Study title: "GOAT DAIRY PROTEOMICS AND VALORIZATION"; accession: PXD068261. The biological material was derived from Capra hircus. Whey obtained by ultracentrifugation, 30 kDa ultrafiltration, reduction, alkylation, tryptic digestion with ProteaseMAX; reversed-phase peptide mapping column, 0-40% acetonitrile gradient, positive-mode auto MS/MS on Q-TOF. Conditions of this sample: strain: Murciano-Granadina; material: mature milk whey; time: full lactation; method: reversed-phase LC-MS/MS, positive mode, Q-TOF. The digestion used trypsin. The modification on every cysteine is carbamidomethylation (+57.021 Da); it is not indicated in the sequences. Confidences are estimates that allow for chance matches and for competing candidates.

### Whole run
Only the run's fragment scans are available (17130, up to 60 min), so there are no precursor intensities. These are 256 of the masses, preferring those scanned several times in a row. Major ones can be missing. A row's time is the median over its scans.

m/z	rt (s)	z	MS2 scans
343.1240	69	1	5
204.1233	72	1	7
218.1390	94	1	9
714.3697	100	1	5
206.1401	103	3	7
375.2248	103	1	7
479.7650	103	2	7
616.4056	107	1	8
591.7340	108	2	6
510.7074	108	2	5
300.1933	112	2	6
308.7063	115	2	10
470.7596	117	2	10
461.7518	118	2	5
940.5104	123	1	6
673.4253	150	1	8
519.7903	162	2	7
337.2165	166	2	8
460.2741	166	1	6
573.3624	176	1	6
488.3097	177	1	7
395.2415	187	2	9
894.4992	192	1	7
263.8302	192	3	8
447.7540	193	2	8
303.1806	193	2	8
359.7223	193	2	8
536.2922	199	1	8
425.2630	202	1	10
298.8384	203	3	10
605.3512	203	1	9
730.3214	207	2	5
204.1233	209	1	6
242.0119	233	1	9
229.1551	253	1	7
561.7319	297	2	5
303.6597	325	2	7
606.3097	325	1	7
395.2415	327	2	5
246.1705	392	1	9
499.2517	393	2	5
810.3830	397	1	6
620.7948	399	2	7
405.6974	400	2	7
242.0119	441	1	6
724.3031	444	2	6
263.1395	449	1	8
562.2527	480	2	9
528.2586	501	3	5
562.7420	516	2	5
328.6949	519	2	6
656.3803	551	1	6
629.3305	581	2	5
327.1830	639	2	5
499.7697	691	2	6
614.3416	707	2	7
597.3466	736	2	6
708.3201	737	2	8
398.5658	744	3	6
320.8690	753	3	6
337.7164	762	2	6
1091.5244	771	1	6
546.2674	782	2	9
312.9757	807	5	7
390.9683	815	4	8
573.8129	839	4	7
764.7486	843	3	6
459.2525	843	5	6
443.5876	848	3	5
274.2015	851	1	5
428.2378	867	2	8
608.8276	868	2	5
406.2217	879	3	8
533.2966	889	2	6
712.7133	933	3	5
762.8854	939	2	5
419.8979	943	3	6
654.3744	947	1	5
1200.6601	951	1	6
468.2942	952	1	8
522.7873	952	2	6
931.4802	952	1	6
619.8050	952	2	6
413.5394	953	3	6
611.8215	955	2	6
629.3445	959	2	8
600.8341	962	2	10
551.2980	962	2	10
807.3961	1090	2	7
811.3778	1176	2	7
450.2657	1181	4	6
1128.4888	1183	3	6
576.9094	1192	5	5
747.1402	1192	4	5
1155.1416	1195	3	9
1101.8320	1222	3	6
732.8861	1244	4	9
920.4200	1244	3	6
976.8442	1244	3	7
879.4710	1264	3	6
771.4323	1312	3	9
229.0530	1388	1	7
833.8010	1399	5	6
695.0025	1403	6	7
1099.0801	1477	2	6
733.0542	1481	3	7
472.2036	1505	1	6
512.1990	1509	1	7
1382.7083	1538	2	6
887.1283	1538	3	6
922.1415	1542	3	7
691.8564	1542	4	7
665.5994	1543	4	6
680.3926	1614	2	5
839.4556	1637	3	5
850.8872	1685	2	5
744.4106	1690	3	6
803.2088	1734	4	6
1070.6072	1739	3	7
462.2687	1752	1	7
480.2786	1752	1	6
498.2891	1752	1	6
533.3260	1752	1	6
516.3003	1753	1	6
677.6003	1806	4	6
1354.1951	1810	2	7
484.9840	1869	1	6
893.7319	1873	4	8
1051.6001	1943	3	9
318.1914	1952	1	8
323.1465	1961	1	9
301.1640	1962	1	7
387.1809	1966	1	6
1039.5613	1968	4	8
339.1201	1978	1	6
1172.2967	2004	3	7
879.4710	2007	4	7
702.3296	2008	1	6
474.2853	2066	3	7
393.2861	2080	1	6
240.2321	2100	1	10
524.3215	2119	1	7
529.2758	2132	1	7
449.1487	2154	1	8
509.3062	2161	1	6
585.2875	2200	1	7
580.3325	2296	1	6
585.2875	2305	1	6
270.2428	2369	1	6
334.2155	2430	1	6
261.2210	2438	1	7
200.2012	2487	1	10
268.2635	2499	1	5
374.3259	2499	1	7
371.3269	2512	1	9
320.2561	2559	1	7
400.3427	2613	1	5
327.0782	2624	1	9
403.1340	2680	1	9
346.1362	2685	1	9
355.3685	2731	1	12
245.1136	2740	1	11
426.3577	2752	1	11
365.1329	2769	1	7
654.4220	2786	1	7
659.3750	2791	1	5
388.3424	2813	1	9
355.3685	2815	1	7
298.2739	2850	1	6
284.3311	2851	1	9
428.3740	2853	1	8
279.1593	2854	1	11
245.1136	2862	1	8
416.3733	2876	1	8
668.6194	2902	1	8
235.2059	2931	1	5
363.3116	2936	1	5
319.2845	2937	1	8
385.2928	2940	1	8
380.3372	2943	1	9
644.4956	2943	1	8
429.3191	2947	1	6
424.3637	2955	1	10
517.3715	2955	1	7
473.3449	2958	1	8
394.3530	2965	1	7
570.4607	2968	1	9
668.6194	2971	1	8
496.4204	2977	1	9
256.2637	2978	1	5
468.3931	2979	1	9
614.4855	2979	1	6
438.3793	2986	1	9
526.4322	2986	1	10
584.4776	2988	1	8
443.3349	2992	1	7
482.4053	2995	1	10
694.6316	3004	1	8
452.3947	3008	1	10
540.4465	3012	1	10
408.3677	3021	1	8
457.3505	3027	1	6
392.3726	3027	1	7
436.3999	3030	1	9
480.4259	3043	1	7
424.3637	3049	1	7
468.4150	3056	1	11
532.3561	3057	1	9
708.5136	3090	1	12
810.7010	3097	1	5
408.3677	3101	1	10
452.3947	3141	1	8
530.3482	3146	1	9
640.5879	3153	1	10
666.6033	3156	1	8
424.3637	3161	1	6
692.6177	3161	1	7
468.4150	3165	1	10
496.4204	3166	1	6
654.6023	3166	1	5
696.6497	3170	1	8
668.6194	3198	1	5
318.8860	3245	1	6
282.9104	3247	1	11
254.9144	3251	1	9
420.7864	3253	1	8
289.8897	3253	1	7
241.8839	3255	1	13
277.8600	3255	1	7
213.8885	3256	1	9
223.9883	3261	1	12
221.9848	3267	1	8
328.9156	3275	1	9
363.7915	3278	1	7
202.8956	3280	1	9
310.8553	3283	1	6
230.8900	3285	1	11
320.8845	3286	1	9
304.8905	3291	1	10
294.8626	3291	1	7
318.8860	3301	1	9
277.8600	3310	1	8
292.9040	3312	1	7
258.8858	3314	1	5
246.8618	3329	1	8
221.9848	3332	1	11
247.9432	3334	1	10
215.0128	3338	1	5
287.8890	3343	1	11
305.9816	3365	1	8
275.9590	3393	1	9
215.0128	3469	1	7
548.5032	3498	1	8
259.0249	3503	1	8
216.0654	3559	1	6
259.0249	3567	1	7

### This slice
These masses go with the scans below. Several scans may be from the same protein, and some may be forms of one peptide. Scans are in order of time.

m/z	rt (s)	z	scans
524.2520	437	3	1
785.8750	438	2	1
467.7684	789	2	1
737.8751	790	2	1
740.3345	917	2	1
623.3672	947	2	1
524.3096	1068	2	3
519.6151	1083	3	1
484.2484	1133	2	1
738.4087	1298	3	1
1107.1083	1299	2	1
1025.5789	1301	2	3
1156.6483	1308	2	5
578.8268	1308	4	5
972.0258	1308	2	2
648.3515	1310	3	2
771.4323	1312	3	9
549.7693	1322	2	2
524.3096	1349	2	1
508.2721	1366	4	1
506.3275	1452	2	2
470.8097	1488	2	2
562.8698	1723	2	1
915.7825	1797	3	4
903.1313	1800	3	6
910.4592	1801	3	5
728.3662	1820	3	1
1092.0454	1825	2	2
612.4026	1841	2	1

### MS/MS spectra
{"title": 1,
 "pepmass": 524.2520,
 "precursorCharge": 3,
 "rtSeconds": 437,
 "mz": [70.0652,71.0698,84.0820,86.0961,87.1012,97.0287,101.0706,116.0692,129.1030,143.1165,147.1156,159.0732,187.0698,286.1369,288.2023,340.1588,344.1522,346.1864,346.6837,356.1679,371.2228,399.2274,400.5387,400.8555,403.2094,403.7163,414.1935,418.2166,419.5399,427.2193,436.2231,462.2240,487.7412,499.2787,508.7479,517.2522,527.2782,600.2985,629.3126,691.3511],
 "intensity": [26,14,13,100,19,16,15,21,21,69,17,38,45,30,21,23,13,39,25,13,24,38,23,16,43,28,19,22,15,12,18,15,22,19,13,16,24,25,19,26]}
Interpreted peaks: imm P at 70.0652, a2 at 159.0732, b2 at 187.0698, y7++ at 346.1864, y16+++ at 462.2240, y10++ at 487.7412, y13++ at 600.2985, y7 at 691.3511
Sequence: DAAGGPGAPADPGRPAGH
How sure: 60%
Could also be: anything else (40%)

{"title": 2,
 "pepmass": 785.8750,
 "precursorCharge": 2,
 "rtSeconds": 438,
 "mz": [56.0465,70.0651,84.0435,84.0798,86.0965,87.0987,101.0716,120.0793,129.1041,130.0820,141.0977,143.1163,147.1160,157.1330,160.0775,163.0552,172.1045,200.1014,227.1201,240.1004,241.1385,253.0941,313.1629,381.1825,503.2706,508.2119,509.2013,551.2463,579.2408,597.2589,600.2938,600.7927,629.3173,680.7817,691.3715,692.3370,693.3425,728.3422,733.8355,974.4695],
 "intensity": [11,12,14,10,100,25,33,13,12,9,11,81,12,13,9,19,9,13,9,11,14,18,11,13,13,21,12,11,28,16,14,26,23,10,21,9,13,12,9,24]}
Interpreted peaks: imm P at 70.0651, AAG internal at 200.1014, b3-H2O at 240.1004, y4 at 381.1825, b7-H2O at 508.2119, b8-H2O at 579.2408, b8 at 597.2589, y13++ at 600.2938, y17++ at 728.3422, y10 at 974.4695
Sequence: DAAGGPGAPADPGRPAGH
How sure: 60%
Could also be: anything else (40%)

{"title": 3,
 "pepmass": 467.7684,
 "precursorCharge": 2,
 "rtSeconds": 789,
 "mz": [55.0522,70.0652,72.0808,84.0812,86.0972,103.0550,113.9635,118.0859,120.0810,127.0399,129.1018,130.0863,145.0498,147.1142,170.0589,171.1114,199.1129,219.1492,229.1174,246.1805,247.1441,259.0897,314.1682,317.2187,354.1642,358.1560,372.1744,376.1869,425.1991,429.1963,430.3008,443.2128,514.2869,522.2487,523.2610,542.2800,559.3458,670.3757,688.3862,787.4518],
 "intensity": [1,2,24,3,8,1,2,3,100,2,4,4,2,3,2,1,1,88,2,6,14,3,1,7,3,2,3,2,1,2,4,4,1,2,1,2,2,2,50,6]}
Interpreted peaks: imm V at 72.0808, imm K-NH3 at 84.0812, imm L/I at 86.0972, imm F at 120.0810, y1-H2O at 129.1018, y1-NH3 at 130.0863, y1 at 147.1142, AV internal at 171.1114, a2 at 219.1492, VE internal at 229.1174, y2 at 246.1805, b2 at 247.1441, EIA internal at 314.1682, y3 at 317.2187, EEI-H2O internal at 354.1642, EEI internal at 372.1744, b3 at 376.1869, y4 at 430.3008, EEIA internal at 443.2128, y5 at 559.3458, y6-H2O at 670.3757, y6 at 688.3862, y7 at 787.4518
Sequence: FVEEIAVK
How sure: 99%

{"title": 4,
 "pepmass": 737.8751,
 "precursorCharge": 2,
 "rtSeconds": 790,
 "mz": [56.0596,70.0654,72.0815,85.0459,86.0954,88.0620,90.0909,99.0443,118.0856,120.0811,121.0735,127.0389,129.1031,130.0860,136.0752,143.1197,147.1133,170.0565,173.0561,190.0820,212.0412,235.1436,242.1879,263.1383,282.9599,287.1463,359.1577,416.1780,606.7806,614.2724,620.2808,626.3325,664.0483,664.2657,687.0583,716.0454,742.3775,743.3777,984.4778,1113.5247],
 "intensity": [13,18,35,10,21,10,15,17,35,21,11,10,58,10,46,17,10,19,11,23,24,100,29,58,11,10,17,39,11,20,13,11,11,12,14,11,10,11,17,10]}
Interpreted peaks: imm P at 70.0654, imm V at 72.0815, imm L/I at 86.0954, imm Y at 136.0752, y2-NH3 at 173.0561, y2 at 190.0820, a2 at 235.1436, LK internal at 242.1879, b2 at 263.1383, y4 at 416.1780, y6 at 614.2724, b5 at 620.2808, y7 at 742.3775, y10 at 1113.5247
Sequence: VYVEELKPTPEGN
How sure: 99%

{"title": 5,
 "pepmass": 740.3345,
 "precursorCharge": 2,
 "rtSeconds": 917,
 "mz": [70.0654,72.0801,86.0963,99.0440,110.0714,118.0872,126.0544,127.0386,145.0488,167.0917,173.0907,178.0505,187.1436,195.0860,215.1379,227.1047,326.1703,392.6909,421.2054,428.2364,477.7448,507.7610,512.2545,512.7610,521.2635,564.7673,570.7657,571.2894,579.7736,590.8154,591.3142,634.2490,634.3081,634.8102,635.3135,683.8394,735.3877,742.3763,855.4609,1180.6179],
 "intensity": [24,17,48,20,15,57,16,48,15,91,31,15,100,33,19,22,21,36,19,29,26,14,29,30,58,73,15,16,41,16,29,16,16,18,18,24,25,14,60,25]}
Interpreted peaks: no assignments
Sequence: unassigned

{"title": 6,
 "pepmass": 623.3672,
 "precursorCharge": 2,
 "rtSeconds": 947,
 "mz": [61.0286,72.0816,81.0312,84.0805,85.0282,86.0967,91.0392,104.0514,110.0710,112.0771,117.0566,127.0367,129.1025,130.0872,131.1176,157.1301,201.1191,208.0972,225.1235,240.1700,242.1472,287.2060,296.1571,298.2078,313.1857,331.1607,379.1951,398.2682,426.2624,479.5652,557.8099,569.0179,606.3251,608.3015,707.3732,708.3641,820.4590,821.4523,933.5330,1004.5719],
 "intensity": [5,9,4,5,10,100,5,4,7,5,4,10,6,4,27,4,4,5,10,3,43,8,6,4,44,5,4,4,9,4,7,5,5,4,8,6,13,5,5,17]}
Interpreted peaks: imm V at 72.0816, imm K-NH3 at 84.0805, imm L/I at 86.0967, imm M at 104.0514, y1-H2O at 129.1025, y1-NH3 at 130.0872, b2-NH3 at 225.1235, b2 at 242.1472, b3-NH3 at 296.1571, AII internal at 298.2078, b3 at 313.1857, TQT internal at 331.1607, y3 at 379.1951, b4 at 426.2624, y10-H2O++ at 557.8099, y5 at 608.3015, y6 at 707.3732, y7 at 820.4590, y8 at 933.5330, y9 at 1004.5719
Sequence: IQAIIVTQTMK
How sure: 99%

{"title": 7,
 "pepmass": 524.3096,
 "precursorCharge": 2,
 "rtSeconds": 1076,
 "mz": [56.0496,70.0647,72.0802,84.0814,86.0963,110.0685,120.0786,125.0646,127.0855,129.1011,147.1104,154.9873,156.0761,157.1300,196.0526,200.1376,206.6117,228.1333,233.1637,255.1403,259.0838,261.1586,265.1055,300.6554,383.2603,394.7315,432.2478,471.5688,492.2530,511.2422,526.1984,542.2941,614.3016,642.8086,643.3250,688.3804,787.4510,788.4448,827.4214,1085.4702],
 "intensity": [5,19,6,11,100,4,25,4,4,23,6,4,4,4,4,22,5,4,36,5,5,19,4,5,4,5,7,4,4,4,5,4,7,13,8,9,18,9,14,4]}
Interpreted peaks: imm V at 72.0802, imm K-NH3 at 84.0814, imm L/I at 86.0963, imm F at 120.0786, y1-H2O at 129.1011, y1 at 147.1104, a2 at 233.1637, b2 at 261.1586, y6 at 688.3804, y7 at 787.4510
Sequence: LFVEEIAVK
How sure: 40%
Could also be: anything else (60%)

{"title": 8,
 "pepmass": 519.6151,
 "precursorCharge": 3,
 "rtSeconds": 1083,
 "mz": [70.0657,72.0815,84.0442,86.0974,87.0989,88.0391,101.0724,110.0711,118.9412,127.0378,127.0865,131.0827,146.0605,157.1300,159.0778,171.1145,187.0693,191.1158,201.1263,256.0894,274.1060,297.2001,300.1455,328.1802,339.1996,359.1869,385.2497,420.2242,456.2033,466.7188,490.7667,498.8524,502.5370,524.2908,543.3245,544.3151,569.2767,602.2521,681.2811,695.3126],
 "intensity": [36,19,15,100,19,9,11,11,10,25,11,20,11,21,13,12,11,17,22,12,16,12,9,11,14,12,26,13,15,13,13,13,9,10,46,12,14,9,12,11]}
Interpreted peaks: imm P at 70.0657, imm Q-NH3 at 84.0442, imm L/I at 86.0974, imm D at 88.0391, imm Q at 101.0724, a2 at 131.0827, b2 at 159.0778, DA internal at 187.0693, b3-H2O at 256.0894, b3 at 274.1060, y3 at 385.2497, y8-H2O++ at 420.2242, b5-H2O at 456.2033, y5 at 543.3245
Sequence: ASDISLLDAQSAPLR
How sure: 30%
Could also be: anything else (70%)

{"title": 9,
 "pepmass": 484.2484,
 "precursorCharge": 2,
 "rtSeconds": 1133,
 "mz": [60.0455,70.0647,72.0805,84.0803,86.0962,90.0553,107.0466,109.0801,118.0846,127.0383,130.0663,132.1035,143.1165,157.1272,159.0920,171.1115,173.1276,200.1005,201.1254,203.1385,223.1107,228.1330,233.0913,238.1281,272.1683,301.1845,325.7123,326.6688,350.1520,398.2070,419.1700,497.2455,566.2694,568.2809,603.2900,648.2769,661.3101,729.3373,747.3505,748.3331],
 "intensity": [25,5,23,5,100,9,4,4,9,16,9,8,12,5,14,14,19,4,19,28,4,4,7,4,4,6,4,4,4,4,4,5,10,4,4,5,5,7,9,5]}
Interpreted peaks: imm S at 60.0455, imm V at 72.0805, imm L/I at 86.0962, y1 at 90.0553, a2 at 143.1165, imm W at 159.0920, b2 at 171.1115, SL-CO internal at 173.1276, SL internal at 201.1254, y2 at 203.1385, b3 at 228.1330, WY internal at 350.1520, b5-H2O at 497.2455, b7-H2O at 747.3505
Sequence: VAGTWYSLA
How sure: 95%

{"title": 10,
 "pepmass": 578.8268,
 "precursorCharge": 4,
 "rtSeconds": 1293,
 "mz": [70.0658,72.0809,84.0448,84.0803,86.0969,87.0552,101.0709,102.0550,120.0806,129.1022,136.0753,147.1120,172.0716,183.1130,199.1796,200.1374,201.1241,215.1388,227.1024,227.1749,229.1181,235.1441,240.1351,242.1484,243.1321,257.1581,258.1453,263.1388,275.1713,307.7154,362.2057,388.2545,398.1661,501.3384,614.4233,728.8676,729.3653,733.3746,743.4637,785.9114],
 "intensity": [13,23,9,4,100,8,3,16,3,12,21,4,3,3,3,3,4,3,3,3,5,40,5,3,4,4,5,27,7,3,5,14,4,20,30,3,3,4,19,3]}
Interpreted peaks: imm P at 70.0658, imm V at 72.0809, imm E-H2O at 84.0448, imm K-NH3 at 84.0803, imm L/I at 86.0969, imm N at 87.0552, imm Q at 101.0709, imm E at 102.0550, y1-H2O at 129.1022, imm Y at 136.0753, y1 at 147.1120, GN internal at 172.0716, IL-CO internal at 199.1796, VE-CO internal at 201.1241, EL-CO internal at 215.1388, PE internal at 227.1024, IL internal at 227.1749, VE internal at 229.1181, a2 at 235.1441, LQ internal at 242.1484, EL internal at 243.1321, y2-H2O at 257.1581, y2-NH3 at 258.1453, b2 at 263.1388, y2 at 275.1713, y5++ at 307.7154, b3 at 362.2057, y3 at 388.2545, PEGN internal at 398.1661, y4 at 501.3384, y5 at 614.4233, b13++ at 728.8676, b13++ isotope at 729.3653, b6 at 733.3746, y6 at 743.4637
Sequence: VYVEELKPTPEGNLEILLQK
How sure: 99%

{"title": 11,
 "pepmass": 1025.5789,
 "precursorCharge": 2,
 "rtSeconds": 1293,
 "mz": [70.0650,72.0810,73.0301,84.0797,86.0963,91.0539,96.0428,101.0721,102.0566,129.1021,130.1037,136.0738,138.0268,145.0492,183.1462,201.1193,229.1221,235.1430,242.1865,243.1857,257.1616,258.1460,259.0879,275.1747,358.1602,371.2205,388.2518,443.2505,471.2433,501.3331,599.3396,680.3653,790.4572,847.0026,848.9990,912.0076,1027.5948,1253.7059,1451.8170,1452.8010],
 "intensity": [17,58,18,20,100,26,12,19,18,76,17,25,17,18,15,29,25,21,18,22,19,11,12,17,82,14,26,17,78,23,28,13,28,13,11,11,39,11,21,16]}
Compared with scan 10, the neutral mass is about 262.13 Da lighter. Shared peaks include that scan's y2, y3 and y4. Moved by the same mass: that scan's b6 to 471.2433 (b4 here).
Interpreted peaks: imm P at 70.0650, imm V at 72.0810, imm K-NH3 at 84.0797, imm L/I at 86.0963, imm Q at 101.0721, y1-H2O at 129.1021, y1-H2O isotope at 130.1037, b2 at 229.1221, LK internal at 242.1865, y2-H2O at 257.1616, y2-NH3 at 258.1460, y2 at 275.1747, b3 at 358.1602, y3 at 388.2518, a4 at 443.2505, b4 at 471.2433, y4 at 501.3331, b5 at 599.3396, y14++ at 790.4572, y15++ at 847.0026, y9 at 1027.5948, y11 at 1253.7059, y13 at 1451.8170
Sequence: VEELKPTPEGNLEILLQK
How sure: 99%

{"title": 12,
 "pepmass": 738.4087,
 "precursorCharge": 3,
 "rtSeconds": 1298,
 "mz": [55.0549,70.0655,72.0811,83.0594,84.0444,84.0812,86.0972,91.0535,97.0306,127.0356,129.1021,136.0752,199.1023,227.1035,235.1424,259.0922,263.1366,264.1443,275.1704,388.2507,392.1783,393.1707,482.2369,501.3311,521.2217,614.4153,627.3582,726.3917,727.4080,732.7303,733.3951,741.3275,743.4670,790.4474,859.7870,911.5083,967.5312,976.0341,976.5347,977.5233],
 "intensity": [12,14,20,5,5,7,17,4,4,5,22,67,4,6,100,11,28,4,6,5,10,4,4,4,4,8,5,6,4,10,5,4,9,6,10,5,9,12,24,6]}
Against scan 10, this peptide measures about 99.07 Da lighter. Recurring here: scan 10's y2, y3, y4, y5 and y6. Shifted by that mass: scan 10's b3 to 263.1366 (b2 here).
Interpreted peaks: imm P at 70.0655, imm V at 72.0811, imm E-H2O at 84.0444, imm K-NH3 at 84.0812, imm L/I at 86.0972, y1-H2O at 129.1021, imm Y at 136.0752, a2 at 235.1424, EE internal at 259.0922, b2 at 263.1366, y2 at 275.1704, y3 at 388.2507, b3 at 392.1783, y4 at 501.3311, b4 at 521.2217, y5 at 614.4153, y11++ at 627.3582, y13++ at 726.3917, precursor-NH3+++ at 732.7303, y6 at 743.4670, y14++ at 790.4474, y16++ at 911.5083, y17-NH3++ at 967.5312, y17++ at 976.0341, y17++ isotope at 976.5347
Sequence: YVEELKPTPEGNLEILLQK
How sure: 99%

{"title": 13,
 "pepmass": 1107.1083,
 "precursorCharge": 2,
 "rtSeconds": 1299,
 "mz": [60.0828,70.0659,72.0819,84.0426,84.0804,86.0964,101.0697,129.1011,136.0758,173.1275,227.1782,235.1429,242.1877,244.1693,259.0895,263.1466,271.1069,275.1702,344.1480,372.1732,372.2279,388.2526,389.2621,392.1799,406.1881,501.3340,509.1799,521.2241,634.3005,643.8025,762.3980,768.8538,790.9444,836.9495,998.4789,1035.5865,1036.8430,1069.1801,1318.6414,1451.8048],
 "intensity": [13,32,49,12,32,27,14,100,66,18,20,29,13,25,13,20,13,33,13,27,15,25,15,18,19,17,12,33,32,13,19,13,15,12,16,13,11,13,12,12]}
The same neutral mass as scan 12, at another charge and at about the same time. The peaks in common include that scan's b3, b4, y2, y3 and y4.
Interpreted peaks: imm P at 70.0659, imm V at 72.0819, imm E-H2O at 84.0426, imm K-NH3 at 84.0804, imm L/I at 86.0964, imm Q at 101.0697, y1-H2O at 129.1011, imm Y at 136.0758, a2 at 235.1429, EE internal at 259.0895, y2 at 275.1702, EEL internal at 372.1732, y3 at 388.2526, b3 at 392.1799, y4 at 501.3340, b4 at 521.2241, b5 at 634.3005, b6 at 762.3980, y13 at 1451.8048
Sequence: YVEELKPTPEGNLEILLQK
How sure: 90%

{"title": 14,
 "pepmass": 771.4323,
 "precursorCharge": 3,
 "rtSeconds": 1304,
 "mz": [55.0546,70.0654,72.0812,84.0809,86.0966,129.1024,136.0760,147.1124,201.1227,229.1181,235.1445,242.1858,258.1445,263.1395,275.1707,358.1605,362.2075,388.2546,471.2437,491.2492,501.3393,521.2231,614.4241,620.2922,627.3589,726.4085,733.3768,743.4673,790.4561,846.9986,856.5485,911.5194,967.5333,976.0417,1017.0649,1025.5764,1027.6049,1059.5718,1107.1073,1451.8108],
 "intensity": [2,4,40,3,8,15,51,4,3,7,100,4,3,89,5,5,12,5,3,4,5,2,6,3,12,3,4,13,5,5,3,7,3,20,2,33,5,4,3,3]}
The same neutral mass as scan 10, at another charge and at about the same time. Shared peaks include that scan's b3, b6, y1, y2, y3, y4, y5 and y6.
Interpreted peaks: imm P at 70.0654, imm V at 72.0812, imm K-NH3 at 84.0809, imm L/I at 86.0966, y1-H2O at 129.1024, imm Y at 136.0760, y1 at 147.1124, VE-CO internal at 201.1227, VE internal at 229.1181, a2 at 235.1445, LK internal at 242.1858, y2-NH3 at 258.1445, b2 at 263.1395, y2 at 275.1707, VEE internal at 358.1605, b3 at 362.2075, y3 at 388.2546, VEEL internal at 471.2437, b4 at 491.2492, y4 at 501.3393, YVEE internal at 521.2231, y5 at 614.4241, b5 at 620.2922, y11++ at 627.3589, y13++ at 726.4085, b6 at 733.3768, y6 at 743.4673, y14++ at 790.4561, y15++ at 846.9986, y7 at 856.5485, y16++ at 911.5194, y17-NH3++ at 967.5333, y17++ at 976.0417, y18-NH3++ at 1017.0649, y18++ at 1025.5764, y9 at 1027.6049, b9 at 1059.5718, y19++ at 1107.1073, y13 at 1451.8108
Sequence: VYVEELKPTPEGNLEILLQK
How sure: 99%

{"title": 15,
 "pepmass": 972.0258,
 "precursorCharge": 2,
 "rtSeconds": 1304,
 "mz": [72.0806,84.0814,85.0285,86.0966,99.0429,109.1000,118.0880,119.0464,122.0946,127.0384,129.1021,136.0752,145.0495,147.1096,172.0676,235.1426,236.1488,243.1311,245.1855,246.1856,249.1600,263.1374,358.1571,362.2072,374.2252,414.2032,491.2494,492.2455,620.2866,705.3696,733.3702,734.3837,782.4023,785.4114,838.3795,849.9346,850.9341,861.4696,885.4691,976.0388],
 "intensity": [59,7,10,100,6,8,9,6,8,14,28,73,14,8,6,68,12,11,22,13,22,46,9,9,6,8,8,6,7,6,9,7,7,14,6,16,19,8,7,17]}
Against scan 14, the neutral mass is about 369.24 Da lighter. Recurring here: that scan's b2, b3, b4, b5 and b6. Shifted by that mass: that scan's y5 to 245.1855 (y2 here), y6 to 374.2252 (y3 here).
Interpreted peaks: imm V at 72.0806, imm K-NH3 at 84.0814, imm L/I at 86.0966, imm Y at 136.0752, a2 at 235.1426, EL internal at 243.1311, y2 at 245.1855, b2 at 263.1374, VEE internal at 358.1571, b3 at 362.2072, y3 at 374.2252, b4 at 491.2494, b5 at 620.2866, b6 at 733.3702, y14-H2O++ at 782.4023, b14++ at 785.4114, b15++ at 849.9346, b7 at 861.4696
Sequence: VYVEELKPTPEGNLEIL
How sure: 99%

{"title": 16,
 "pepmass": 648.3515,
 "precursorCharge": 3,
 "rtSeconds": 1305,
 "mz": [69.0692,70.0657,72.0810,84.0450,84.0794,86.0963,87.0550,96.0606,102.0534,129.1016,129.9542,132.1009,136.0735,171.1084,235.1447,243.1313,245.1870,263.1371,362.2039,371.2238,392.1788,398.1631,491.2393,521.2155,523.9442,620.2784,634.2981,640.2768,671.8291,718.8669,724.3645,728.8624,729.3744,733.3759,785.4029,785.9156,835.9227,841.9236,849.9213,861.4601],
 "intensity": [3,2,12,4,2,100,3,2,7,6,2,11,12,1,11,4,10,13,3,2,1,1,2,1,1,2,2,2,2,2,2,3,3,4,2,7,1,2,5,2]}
The same neutral mass as scan 15, at another charge and at about the same time. Recurring here: scan 15's b3, b4, b5, b6, b7, b14++, b15++ and y2.
Interpreted peaks: imm P at 70.0657, imm V at 72.0810, imm E-H2O at 84.0450, imm K-NH3 at 84.0794, imm L/I at 86.0963, imm N at 87.0550, imm E at 102.0534, y1 at 132.1009, imm Y at 136.0735, a2 at 235.1447, EL internal at 243.1313, y2 at 245.1870, b2 at 263.1371, b3 at 362.2039, ELK internal at 371.2238, YVE internal at 392.1788, PEGN internal at 398.1631, b4 at 491.2393, YVEE internal at 521.2155, b5 at 620.2784, b13++ at 728.8624, b6 at 733.3759, b14++ at 785.4029, b15++ at 849.9213, b7 at 861.4601
Sequence: VYVEELKPTPEGNLEIL
How sure: 99%

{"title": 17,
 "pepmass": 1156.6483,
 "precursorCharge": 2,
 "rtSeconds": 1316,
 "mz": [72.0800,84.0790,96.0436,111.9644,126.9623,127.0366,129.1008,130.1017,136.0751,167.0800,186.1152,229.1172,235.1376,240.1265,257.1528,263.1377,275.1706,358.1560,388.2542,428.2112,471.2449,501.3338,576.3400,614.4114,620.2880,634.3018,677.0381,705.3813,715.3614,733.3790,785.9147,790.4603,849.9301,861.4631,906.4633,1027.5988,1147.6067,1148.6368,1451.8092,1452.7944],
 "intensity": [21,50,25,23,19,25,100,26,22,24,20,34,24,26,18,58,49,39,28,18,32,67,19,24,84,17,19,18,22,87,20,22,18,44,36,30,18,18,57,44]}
Same neutral mass as scan 10, in a different charge state and at about the same time. The peaks in common include scan 10's b2, b6, y2, y3, y4 and y5.
Interpreted peaks: imm V at 72.0800, imm K-NH3 at 84.0790, y1-H2O at 129.1008, imm Y at 136.0751, VE internal at 229.1172, b2 at 263.1377, y2 at 275.1706, VEE internal at 358.1560, y3 at 388.2542, VEEL internal at 471.2449, y4 at 501.3338, y5 at 614.4114, b5 at 620.2880, a6 at 705.3813, b6-H2O at 715.3614, b6 at 733.3790, y14++ at 790.4603, b15++ at 849.9301, b7 at 861.4631, b16++ at 906.4633, y9 at 1027.5988, y13 at 1451.8092
Sequence: VYVEELKPTPEGNLEILLQK
How sure: 90%

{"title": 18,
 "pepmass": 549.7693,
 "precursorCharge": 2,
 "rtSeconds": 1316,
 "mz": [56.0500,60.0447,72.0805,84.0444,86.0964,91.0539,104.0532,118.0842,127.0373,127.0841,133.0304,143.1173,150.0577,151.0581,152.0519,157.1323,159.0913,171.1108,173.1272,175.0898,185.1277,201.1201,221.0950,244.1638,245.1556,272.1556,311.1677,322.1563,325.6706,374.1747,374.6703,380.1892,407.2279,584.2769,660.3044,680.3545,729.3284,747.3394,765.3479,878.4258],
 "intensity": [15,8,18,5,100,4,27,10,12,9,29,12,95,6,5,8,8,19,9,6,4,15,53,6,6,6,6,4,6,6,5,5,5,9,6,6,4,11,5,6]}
Interpreted peaks: imm S at 60.0447, imm V at 72.0805, imm L/I at 86.0964, imm M at 104.0532, a2 at 143.1173, y1 at 150.0577, LA-CO internal at 157.1323, imm W at 159.0913, b2 at 171.1108, SL-CO internal at 173.1272, LA internal at 185.1277, SL internal at 201.1201, y2 at 221.0950, b4-H2O at 311.1677, y5 at 584.2769, b6-H2O at 660.3044, b7-H2O at 747.3394, b7 at 765.3479, b8 at 878.4258
Sequence: VAGTWYSLAM
How sure: 99%

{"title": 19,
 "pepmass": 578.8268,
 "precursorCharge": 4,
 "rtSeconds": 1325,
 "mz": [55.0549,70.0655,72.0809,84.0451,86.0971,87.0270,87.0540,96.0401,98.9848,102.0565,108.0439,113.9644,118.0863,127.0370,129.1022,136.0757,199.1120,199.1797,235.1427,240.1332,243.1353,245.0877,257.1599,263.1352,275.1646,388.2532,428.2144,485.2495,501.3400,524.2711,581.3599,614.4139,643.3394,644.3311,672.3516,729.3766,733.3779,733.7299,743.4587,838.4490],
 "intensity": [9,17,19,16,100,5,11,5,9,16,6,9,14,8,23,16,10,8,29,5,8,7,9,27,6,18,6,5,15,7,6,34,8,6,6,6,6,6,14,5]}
The same precursor as scan 10. The peaks in common include scan 10's b2, b6, y2, y3, y4, y5 and y6.
Interpreted peaks: imm P at 70.0655, imm V at 72.0809, imm E-H2O at 84.0451, imm L/I at 86.0971, imm N at 87.0540, y1-H2O at 129.1022, imm Y at 136.0757, a2 at 235.1427, y2-H2O at 257.1599, b2 at 263.1352, y2 at 275.1646, y3 at 388.2532, y4 at 501.3400, y5 at 614.4139, b11++ at 643.3394, b6 at 733.3779, y6 at 743.4587
Sequence: VYVEELKPTPEGNLEILLQK
How sure: 90%

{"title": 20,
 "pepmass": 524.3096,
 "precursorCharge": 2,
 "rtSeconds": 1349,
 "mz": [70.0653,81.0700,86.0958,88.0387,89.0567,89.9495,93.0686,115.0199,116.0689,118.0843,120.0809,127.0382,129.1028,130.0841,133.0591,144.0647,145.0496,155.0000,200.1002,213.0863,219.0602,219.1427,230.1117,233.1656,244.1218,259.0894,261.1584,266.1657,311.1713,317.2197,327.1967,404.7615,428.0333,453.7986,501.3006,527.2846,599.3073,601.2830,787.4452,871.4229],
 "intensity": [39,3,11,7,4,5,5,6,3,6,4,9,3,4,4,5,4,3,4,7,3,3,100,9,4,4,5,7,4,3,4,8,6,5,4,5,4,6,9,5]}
Interpreted peaks: no assignments
Sequence: unassigned

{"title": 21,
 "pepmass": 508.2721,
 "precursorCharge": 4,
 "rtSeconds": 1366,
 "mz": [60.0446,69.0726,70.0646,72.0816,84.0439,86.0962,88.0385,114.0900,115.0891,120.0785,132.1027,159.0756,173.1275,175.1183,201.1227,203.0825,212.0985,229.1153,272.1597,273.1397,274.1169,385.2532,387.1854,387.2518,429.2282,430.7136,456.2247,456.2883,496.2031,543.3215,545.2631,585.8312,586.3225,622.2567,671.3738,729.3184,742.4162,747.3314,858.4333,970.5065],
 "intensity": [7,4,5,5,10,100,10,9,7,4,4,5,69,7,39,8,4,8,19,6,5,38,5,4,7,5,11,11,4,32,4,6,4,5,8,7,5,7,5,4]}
Interpreted peaks: a1 at 60.0446, imm P at 70.0646, imm Q-NH3 at 84.0439, imm L/I at 86.0962, imm D at 88.0385, AS internal at 159.0756, a2 at 173.1275, y1 at 175.1183, b2 at 201.1227, AM internal at 203.0825, DI internal at 229.1153, b3 at 272.1597, y3 at 385.2532, ASDI internal at 387.1854, y8++ at 429.2282, b5-H2O at 456.2247, y4 at 456.2883, y5 at 543.3215, y11++ at 585.8312, y6 at 671.3738, b8-H2O at 729.3184, y7 at 742.4162, b8 at 747.3314
Sequence: SLAMAASDISLLDAQSAPLR
How sure: 99%

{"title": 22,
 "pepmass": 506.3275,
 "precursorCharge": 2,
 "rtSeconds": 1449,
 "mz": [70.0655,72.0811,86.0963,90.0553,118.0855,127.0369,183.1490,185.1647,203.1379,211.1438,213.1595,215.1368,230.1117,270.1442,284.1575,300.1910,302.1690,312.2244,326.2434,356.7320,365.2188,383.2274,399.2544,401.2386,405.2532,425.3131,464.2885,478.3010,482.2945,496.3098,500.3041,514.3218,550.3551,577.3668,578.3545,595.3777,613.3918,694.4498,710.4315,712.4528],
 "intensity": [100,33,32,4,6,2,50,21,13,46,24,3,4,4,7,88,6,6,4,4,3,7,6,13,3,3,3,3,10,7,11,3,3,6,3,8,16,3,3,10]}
Interpreted peaks: imm P at 70.0655, imm V at 72.0811, imm L/I at 86.0963, y1 at 90.0553, PL-CO internal at 183.1490, a2 at 185.1647, y2 at 203.1379, PL internal at 211.1438, b2 at 213.1595, TL internal at 215.1368, STL-H2O internal at 284.1575, y3 at 300.1910, STL internal at 302.1690, b3 at 312.2244, b4 at 399.2544, LVST internal at 401.2386, b5-H2O at 482.2945, b5 at 500.3041, b6-H2O at 595.3777, b6 at 613.3918, b7-H2O at 694.4498, b7 at 712.4528
Sequence: VLVSTLVPLA
How sure: 99%

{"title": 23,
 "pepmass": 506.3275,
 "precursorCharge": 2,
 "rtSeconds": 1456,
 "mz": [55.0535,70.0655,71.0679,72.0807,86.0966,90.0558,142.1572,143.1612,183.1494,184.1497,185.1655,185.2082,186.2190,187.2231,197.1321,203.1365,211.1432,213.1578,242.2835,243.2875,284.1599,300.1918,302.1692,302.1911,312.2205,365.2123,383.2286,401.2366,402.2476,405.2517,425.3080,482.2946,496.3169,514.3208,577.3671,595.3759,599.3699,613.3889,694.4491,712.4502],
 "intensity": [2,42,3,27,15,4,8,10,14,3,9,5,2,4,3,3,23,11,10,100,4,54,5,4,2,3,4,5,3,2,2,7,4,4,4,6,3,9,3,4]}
The same precursor as scan 22 and at about the same time. The peaks in common include scan 22's b2, b3, b6, b7, y1, y2 and y3.
Interpreted peaks: imm P at 70.0655, imm P isotope at 71.0679, imm V at 72.0807, imm L/I at 86.0966, y1 at 90.0558, PL-CO internal at 183.1494, a2 at 185.1655, y2 at 203.1365, PL internal at 211.1432, b2 at 213.1578, STL-H2O internal at 284.1599, y3 at 300.1918, STL internal at 302.1692, b3 at 312.2205, LVST internal at 401.2366, b5-H2O at 482.2946, b6-H2O at 595.3759, b6 at 613.3889, b7-H2O at 694.4491, b7 at 712.4502
Sequence: VLVSTLVPLA
How sure: 95%

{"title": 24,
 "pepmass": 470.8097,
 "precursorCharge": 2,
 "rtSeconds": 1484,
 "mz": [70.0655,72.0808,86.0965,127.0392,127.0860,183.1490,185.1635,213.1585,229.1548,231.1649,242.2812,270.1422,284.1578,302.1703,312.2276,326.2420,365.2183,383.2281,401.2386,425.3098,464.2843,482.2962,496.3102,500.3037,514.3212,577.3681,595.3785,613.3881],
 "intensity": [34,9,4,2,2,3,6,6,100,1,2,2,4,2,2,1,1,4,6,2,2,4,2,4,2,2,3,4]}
Relative to scan 22, this peptide measures about 71.04 Da lighter. Recurring here: scan 22's b2, b3, b5 and b6. Shifted by that mass: scan 22's y3 to 229.1548 (y2 here).
Interpreted peaks: imm P at 70.0655, imm V at 72.0808, imm L/I at 86.0965, a2 at 185.1635, b2 at 213.1585, y2 at 229.1548, STL-H2O internal at 284.1578, STL internal at 302.1703, b3 at 312.2276, LVST internal at 401.2386, b5-H2O at 482.2962, b5 at 500.3037, b6-H2O at 595.3785, b6 at 613.3881
Sequence: VLVSTLVPL
How sure: 99%

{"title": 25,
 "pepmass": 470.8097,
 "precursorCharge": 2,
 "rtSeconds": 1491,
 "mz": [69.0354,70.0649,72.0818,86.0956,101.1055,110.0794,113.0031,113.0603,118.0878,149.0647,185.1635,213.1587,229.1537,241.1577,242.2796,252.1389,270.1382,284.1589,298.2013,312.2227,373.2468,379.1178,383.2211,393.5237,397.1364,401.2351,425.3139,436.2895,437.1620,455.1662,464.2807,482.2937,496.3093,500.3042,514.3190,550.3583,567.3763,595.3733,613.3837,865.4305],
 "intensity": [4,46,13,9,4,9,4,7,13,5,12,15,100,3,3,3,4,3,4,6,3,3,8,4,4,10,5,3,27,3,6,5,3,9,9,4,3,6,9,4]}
The same precursor as scan 24 and at about the same time. The peaks in common include that scan's b2, b3, b5, b6 and y2.
Interpreted peaks: imm P at 70.0649, imm V at 72.0818, imm L/I at 86.0956, a2 at 185.1635, b2 at 213.1587, y2 at 229.1537, b3 at 312.2227, LVST internal at 401.2351, b5-H2O at 482.2937, b5 at 500.3042, b6-H2O at 595.3733, b6 at 613.3837
Sequence: VLVSTLVPL
How sure: 99%

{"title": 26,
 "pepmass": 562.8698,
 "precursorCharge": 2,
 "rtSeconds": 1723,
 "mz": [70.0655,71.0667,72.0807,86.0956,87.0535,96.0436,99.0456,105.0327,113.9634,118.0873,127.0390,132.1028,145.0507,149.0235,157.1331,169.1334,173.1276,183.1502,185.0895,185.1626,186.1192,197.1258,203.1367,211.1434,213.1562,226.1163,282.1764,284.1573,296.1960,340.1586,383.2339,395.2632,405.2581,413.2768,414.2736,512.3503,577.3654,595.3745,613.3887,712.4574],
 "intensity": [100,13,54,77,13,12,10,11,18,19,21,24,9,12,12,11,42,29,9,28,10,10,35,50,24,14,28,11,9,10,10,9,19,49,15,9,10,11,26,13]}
Against scan 22, the neutral mass is about 113.08 Da heavier. Recurring here: that scan's b2, b6 and b7. Moved by the same mass: that scan's y1 to 203.1367 (y2 here), y3 to 413.2768 (y4 here).
Interpreted peaks: imm P at 70.0655, imm V at 72.0807, imm L/I at 86.0956, y1 at 132.1028, VP-CO internal at 169.1334, PL-CO internal at 183.1502, a2 at 185.1626, VP internal at 197.1258, y2 at 203.1367, PL internal at 211.1434, b2 at 213.1562, y4-H2O at 395.2632, y4 at 413.2768, y5 at 512.3503, b6-H2O at 595.3745, b6 at 613.3887, b7 at 712.4574
Sequence: VLVSTLVPLAL
How sure: 99%

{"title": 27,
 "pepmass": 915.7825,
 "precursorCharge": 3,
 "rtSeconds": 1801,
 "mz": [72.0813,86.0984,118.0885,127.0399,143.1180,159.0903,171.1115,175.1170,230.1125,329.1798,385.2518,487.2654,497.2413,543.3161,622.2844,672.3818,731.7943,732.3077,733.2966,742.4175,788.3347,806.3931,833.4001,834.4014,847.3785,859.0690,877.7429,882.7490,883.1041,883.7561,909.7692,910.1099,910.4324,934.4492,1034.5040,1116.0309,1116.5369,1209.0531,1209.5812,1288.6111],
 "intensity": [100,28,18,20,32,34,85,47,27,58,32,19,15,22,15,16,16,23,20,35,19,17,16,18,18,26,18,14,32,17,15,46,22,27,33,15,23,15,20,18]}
Interpreted peaks: imm V at 72.0813, imm L/I at 86.0984, a2 at 143.1180, imm W at 159.0903, b2 at 171.1115, y1 at 175.1170, AGT internal at 230.1125, b4 at 329.1798, y3 at 385.2518, b5-H2O at 497.2413, y5 at 543.3161, y7 at 742.4175, y16++ at 833.4001, y24+++ at 859.0690, y25+++ at 882.7490, precursor-H2O+++ at 909.7692, precursor-NH3+++ at 910.1099, y18++ at 934.4492, y20++ at 1034.5040, y21++ at 1116.0309, y21++ isotope at 1116.5369, y22++ at 1209.0531
Sequence: VAGTWYSLAMAASDISLLDAQSAPLR and a calcium ion in place of two protons (+37.947 Da), position not fixed by the fragments
How sure: 40%
Could also be: anything else (60%)

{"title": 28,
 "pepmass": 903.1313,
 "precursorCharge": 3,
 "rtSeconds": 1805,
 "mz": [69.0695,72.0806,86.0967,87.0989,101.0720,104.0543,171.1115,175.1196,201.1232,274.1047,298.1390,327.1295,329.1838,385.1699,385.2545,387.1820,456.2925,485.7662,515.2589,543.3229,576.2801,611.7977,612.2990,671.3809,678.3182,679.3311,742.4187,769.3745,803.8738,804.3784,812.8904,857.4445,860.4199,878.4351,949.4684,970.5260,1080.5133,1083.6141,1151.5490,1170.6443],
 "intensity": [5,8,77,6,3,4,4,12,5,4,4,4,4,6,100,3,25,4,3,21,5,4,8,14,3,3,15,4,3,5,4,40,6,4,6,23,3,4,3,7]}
Relative to scan 21, this peptide measures about 677.31 Da heavier. Shared peaks include scan 21's y1, y3, y4, y5, y6 and y7. Shifted by that mass: scan 21's b2 to 878.4351 (b8 here), b3 to 949.4684 (b9 here).
Interpreted peaks: imm V at 72.0806, imm L/I at 86.0967, imm L/I isotope at 87.0989, imm Q at 101.0720, imm M at 104.0543, b2 at 171.1115, y1 at 175.1196, SL internal at 201.1232, ASD internal at 274.1047, b4 at 329.1838, y3 at 385.2545, y4 at 456.2925, y9++ at 485.7662, b5 at 515.2589, y5 at 543.3229, y6 at 671.3809, b6 at 678.3182, y7 at 742.4187, y8 at 857.4445, b8-H2O at 860.4199, b8 at 878.4351, b9 at 949.4684, y9 at 970.5260, b10 at 1080.5133, y10 at 1083.6141, b11 at 1151.5490, y11 at 1170.6443
Sequence: VAGTWYSLAMAASDISLLDAQSAPLR
How sure: 99%

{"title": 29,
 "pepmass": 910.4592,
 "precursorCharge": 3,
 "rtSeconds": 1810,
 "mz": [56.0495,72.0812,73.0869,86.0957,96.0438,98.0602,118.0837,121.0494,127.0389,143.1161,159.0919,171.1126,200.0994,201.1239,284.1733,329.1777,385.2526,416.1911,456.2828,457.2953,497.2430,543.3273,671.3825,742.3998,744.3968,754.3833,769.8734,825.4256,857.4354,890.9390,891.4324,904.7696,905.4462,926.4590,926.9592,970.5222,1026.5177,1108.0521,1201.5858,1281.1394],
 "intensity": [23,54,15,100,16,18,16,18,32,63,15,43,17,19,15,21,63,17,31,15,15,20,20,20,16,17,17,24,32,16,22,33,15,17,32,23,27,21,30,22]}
Compared with scan 28, this peptide measures about 21.98 Da heavier. Shared peaks include scan 28's b2, b4, y3, y4, y5, y6, y8 and y9.
Interpreted peaks: imm V at 72.0812, imm L/I at 86.0957, a2 at 143.1161, imm W at 159.0919, b2 at 171.1126, AQ internal at 200.0994, SL internal at 201.1239, b4 at 329.1777, y3 at 385.2526, AGTW internal at 416.1911, y4 at 456.2828, b5-H2O at 497.2430, y5 at 543.3273, y6 at 671.3825, y14++ at 754.3833, y16++ at 825.4256, y8 at 857.4354, y17++ at 890.9390, precursor-NH3+++ at 904.7696, y18++ at 926.4590, y18++ isotope at 926.9592, y9 at 970.5222, y20++ at 1026.5177, y21++ at 1108.0521
Sequence: VAGTWYSLAMAASDISLLDAQSAPLR with a sodium ion in place of a proton (+21.982 Da); the site is not settled
How sure: 90%

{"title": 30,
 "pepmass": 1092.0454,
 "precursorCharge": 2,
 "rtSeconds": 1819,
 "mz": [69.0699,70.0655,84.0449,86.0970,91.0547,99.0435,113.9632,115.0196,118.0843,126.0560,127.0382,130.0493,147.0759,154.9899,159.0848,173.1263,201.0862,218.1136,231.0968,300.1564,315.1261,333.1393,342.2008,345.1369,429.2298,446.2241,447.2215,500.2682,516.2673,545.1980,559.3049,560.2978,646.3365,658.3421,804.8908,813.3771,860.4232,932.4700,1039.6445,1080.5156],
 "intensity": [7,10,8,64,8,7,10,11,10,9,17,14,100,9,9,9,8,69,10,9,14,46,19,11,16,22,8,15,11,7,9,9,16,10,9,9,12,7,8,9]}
Compared with scan 28, this peptide measures about 524.30 Da lighter. Recurring here: that scan's b10. Moved by the same mass: that scan's y8 to 333.1393 (y3 here), y9 to 446.2241 (y4 here), y10 to 559.3049 (y5 here), y11 to 646.3365 (y6 here).
Interpreted peaks: imm Q-NH3 at 84.0449, imm L/I at 86.0970, y1-NH3 at 130.0493, y1 at 147.0759, y2-NH3 at 201.0862, y2 at 218.1136, LDA internal at 300.1564, y3-H2O at 315.1261, y3 at 333.1393, LLD internal at 342.2008, AASD internal at 345.1369, DISL internal at 429.2298, y4 at 446.2241, y5 at 559.3049, y6 at 646.3365, b8-H2O at 860.4232, b10 at 1080.5156
Sequence: VAGTWYSLAMAASDISLLDAQ
How sure: 90%

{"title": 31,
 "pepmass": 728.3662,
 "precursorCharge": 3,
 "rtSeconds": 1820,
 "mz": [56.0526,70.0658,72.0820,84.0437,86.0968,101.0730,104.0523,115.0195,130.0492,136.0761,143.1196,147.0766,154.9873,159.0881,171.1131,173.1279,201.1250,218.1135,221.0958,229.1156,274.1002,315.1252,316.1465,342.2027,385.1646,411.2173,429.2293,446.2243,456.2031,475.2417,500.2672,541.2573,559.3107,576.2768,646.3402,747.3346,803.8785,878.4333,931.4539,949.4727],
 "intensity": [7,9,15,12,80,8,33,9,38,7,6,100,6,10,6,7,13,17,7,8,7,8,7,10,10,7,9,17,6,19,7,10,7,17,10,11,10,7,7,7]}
Same neutral mass as scan 30, at another charge and at about the same time. Recurring here: scan 30's y1, y2, y4, y5 and y6.
Interpreted peaks: imm V at 72.0820, imm Q-NH3 at 84.0437, imm L/I at 86.0968, imm M at 104.0523, y1-NH3 at 130.0492, imm Y at 136.0761, a2 at 143.1196, y1 at 147.0766, b2 at 171.1131, SL-CO internal at 173.1279, SL internal at 201.1250, y2 at 218.1135, y3-H2O at 315.1252, LLD internal at 342.2027, y4 at 446.2243, y5 at 559.3107, y6 at 646.3402, b8 at 878.4333, b9 at 949.4727
Sequence: VAGTWYSLAMAASDISLLDAQ
How sure: 90%

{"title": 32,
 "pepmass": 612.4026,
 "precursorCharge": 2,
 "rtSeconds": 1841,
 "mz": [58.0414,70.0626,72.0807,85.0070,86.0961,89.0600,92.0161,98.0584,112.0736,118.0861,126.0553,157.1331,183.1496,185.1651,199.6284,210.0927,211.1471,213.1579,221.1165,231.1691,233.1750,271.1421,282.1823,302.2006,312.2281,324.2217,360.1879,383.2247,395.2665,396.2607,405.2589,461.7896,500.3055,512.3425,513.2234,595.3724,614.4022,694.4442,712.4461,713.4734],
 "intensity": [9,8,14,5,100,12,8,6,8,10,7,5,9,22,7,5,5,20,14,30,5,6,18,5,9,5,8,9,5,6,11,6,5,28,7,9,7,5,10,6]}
Compared with scan 26, this peptide measures about 99.07 Da heavier. Shared peaks include that scan's b2 and b7. Moved by the same mass: that scan's y1 to 231.1691 (y2 here), y4 to 512.3425 (y5 here).
Interpreted peaks: imm P at 70.0626, imm V at 72.0807, imm L/I at 86.0961, y1 at 118.0861, a2 at 185.1651, b2 at 213.1579, y2 at 231.1691, PLA internal at 282.1823, b3 at 312.2281, PLAL internal at 395.2665, b5 at 500.3055, y5 at 512.3425, b6-H2O at 595.3724, b7-H2O at 694.4442, b7 at 712.4461
Sequence: VLVSTLVPLALV
How sure: 99%

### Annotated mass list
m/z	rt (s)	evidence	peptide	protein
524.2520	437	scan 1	DAAGGPGAPADPGRPAGH (uncertain)	Polymeric immunoglobulin receptor (A0A8C2R8E7), if the peptide is right
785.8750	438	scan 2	DAAGGPGAPADPGRPAGH (uncertain)	Polymeric immunoglobulin receptor (A0A8C2R8E7), if the peptide is right
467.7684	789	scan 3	FVEEIAVK	Polymeric immunoglobulin receptor (A0A8C2R8E7)
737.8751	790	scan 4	VYVEELKPTPEGN	LGB
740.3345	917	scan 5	not assigned	-
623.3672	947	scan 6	IQAIIVTQTMK	LGB
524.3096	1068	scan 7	LFVEEIAVK (only a guess)	Polymeric immunoglobulin receptor (A0A8C2R8E7), if the peptide is right
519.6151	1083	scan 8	ASDISLLDAQSAPLR (only a guess)	LGB, if the peptide is right
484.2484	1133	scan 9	VAGTWYSLA	LGB
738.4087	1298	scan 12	YVEELKPTPEGNLEILLQK	LGB
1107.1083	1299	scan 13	YVEELKPTPEGNLEILLQK	LGB
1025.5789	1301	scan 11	VEELKPTPEGNLEILLQK	LGB
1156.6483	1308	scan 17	VYVEELKPTPEGNLEILLQK	LGB
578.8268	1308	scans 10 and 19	VYVEELKPTPEGNLEILLQK	LGB
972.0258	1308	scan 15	VYVEELKPTPEGNLEIL	LGB
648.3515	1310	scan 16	VYVEELKPTPEGNLEIL	LGB
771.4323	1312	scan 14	VYVEELKPTPEGNLEILLQK	LGB
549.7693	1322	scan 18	VAGTWYSLAM	LGB
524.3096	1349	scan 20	not assigned	-
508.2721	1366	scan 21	SLAMAASDISLLDAQSAPLR	LGB
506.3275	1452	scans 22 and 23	VLVSTLVPLA	Polymeric immunoglobulin receptor (A0A8C2R8E7)
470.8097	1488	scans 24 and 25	VLVSTLVPL	Polymeric immunoglobulin receptor (A0A8C2R8E7)
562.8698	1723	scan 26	VLVSTLVPLAL	Polymeric immunoglobulin receptor (A0A8C2R8E7)
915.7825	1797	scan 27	VAGTWYSLAMAASDISLLDAQSAPLR plus a calcium ion in place of two protons (+37.947 Da), site not determined (only a guess)	LGB, if the peptide is right
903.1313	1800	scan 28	VAGTWYSLAMAASDISLLDAQSAPLR	LGB
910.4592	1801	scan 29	VAGTWYSLAMAASDISLLDAQSAPLR, carrying a sodium ion in place of a proton (+21.982 Da) at an undetermined site	LGB
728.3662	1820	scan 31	VAGTWYSLAMAASDISLLDAQ	LGB
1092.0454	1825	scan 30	VAGTWYSLAMAASDISLLDAQ	LGB
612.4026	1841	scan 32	VLVSTLVPLALV	Polymeric immunoglobulin receptor (A0A8C2R8E7)

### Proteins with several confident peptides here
- Scans 3, 22, 23, 24, 25, 26 and 32: 5 peptides of Polymeric immunoglobulin receptor (A0A8C2R8E7). These scans cover residues 611-618 and 642-653 of its 768 residues. Scans 1, 2 and 7 may belong here too.
- Scans 4, 6, 9, 10, 11, 12, 13, 14, 15, 16, 17, 18, 19, 21, 28, 29, 30 and 31: 11 peptides of Beta-lactoglobulin (LGB, P02756). These scans cover residues 16-26 and 33-78 of its 180 residues. Scans 8 and 27 may belong here too.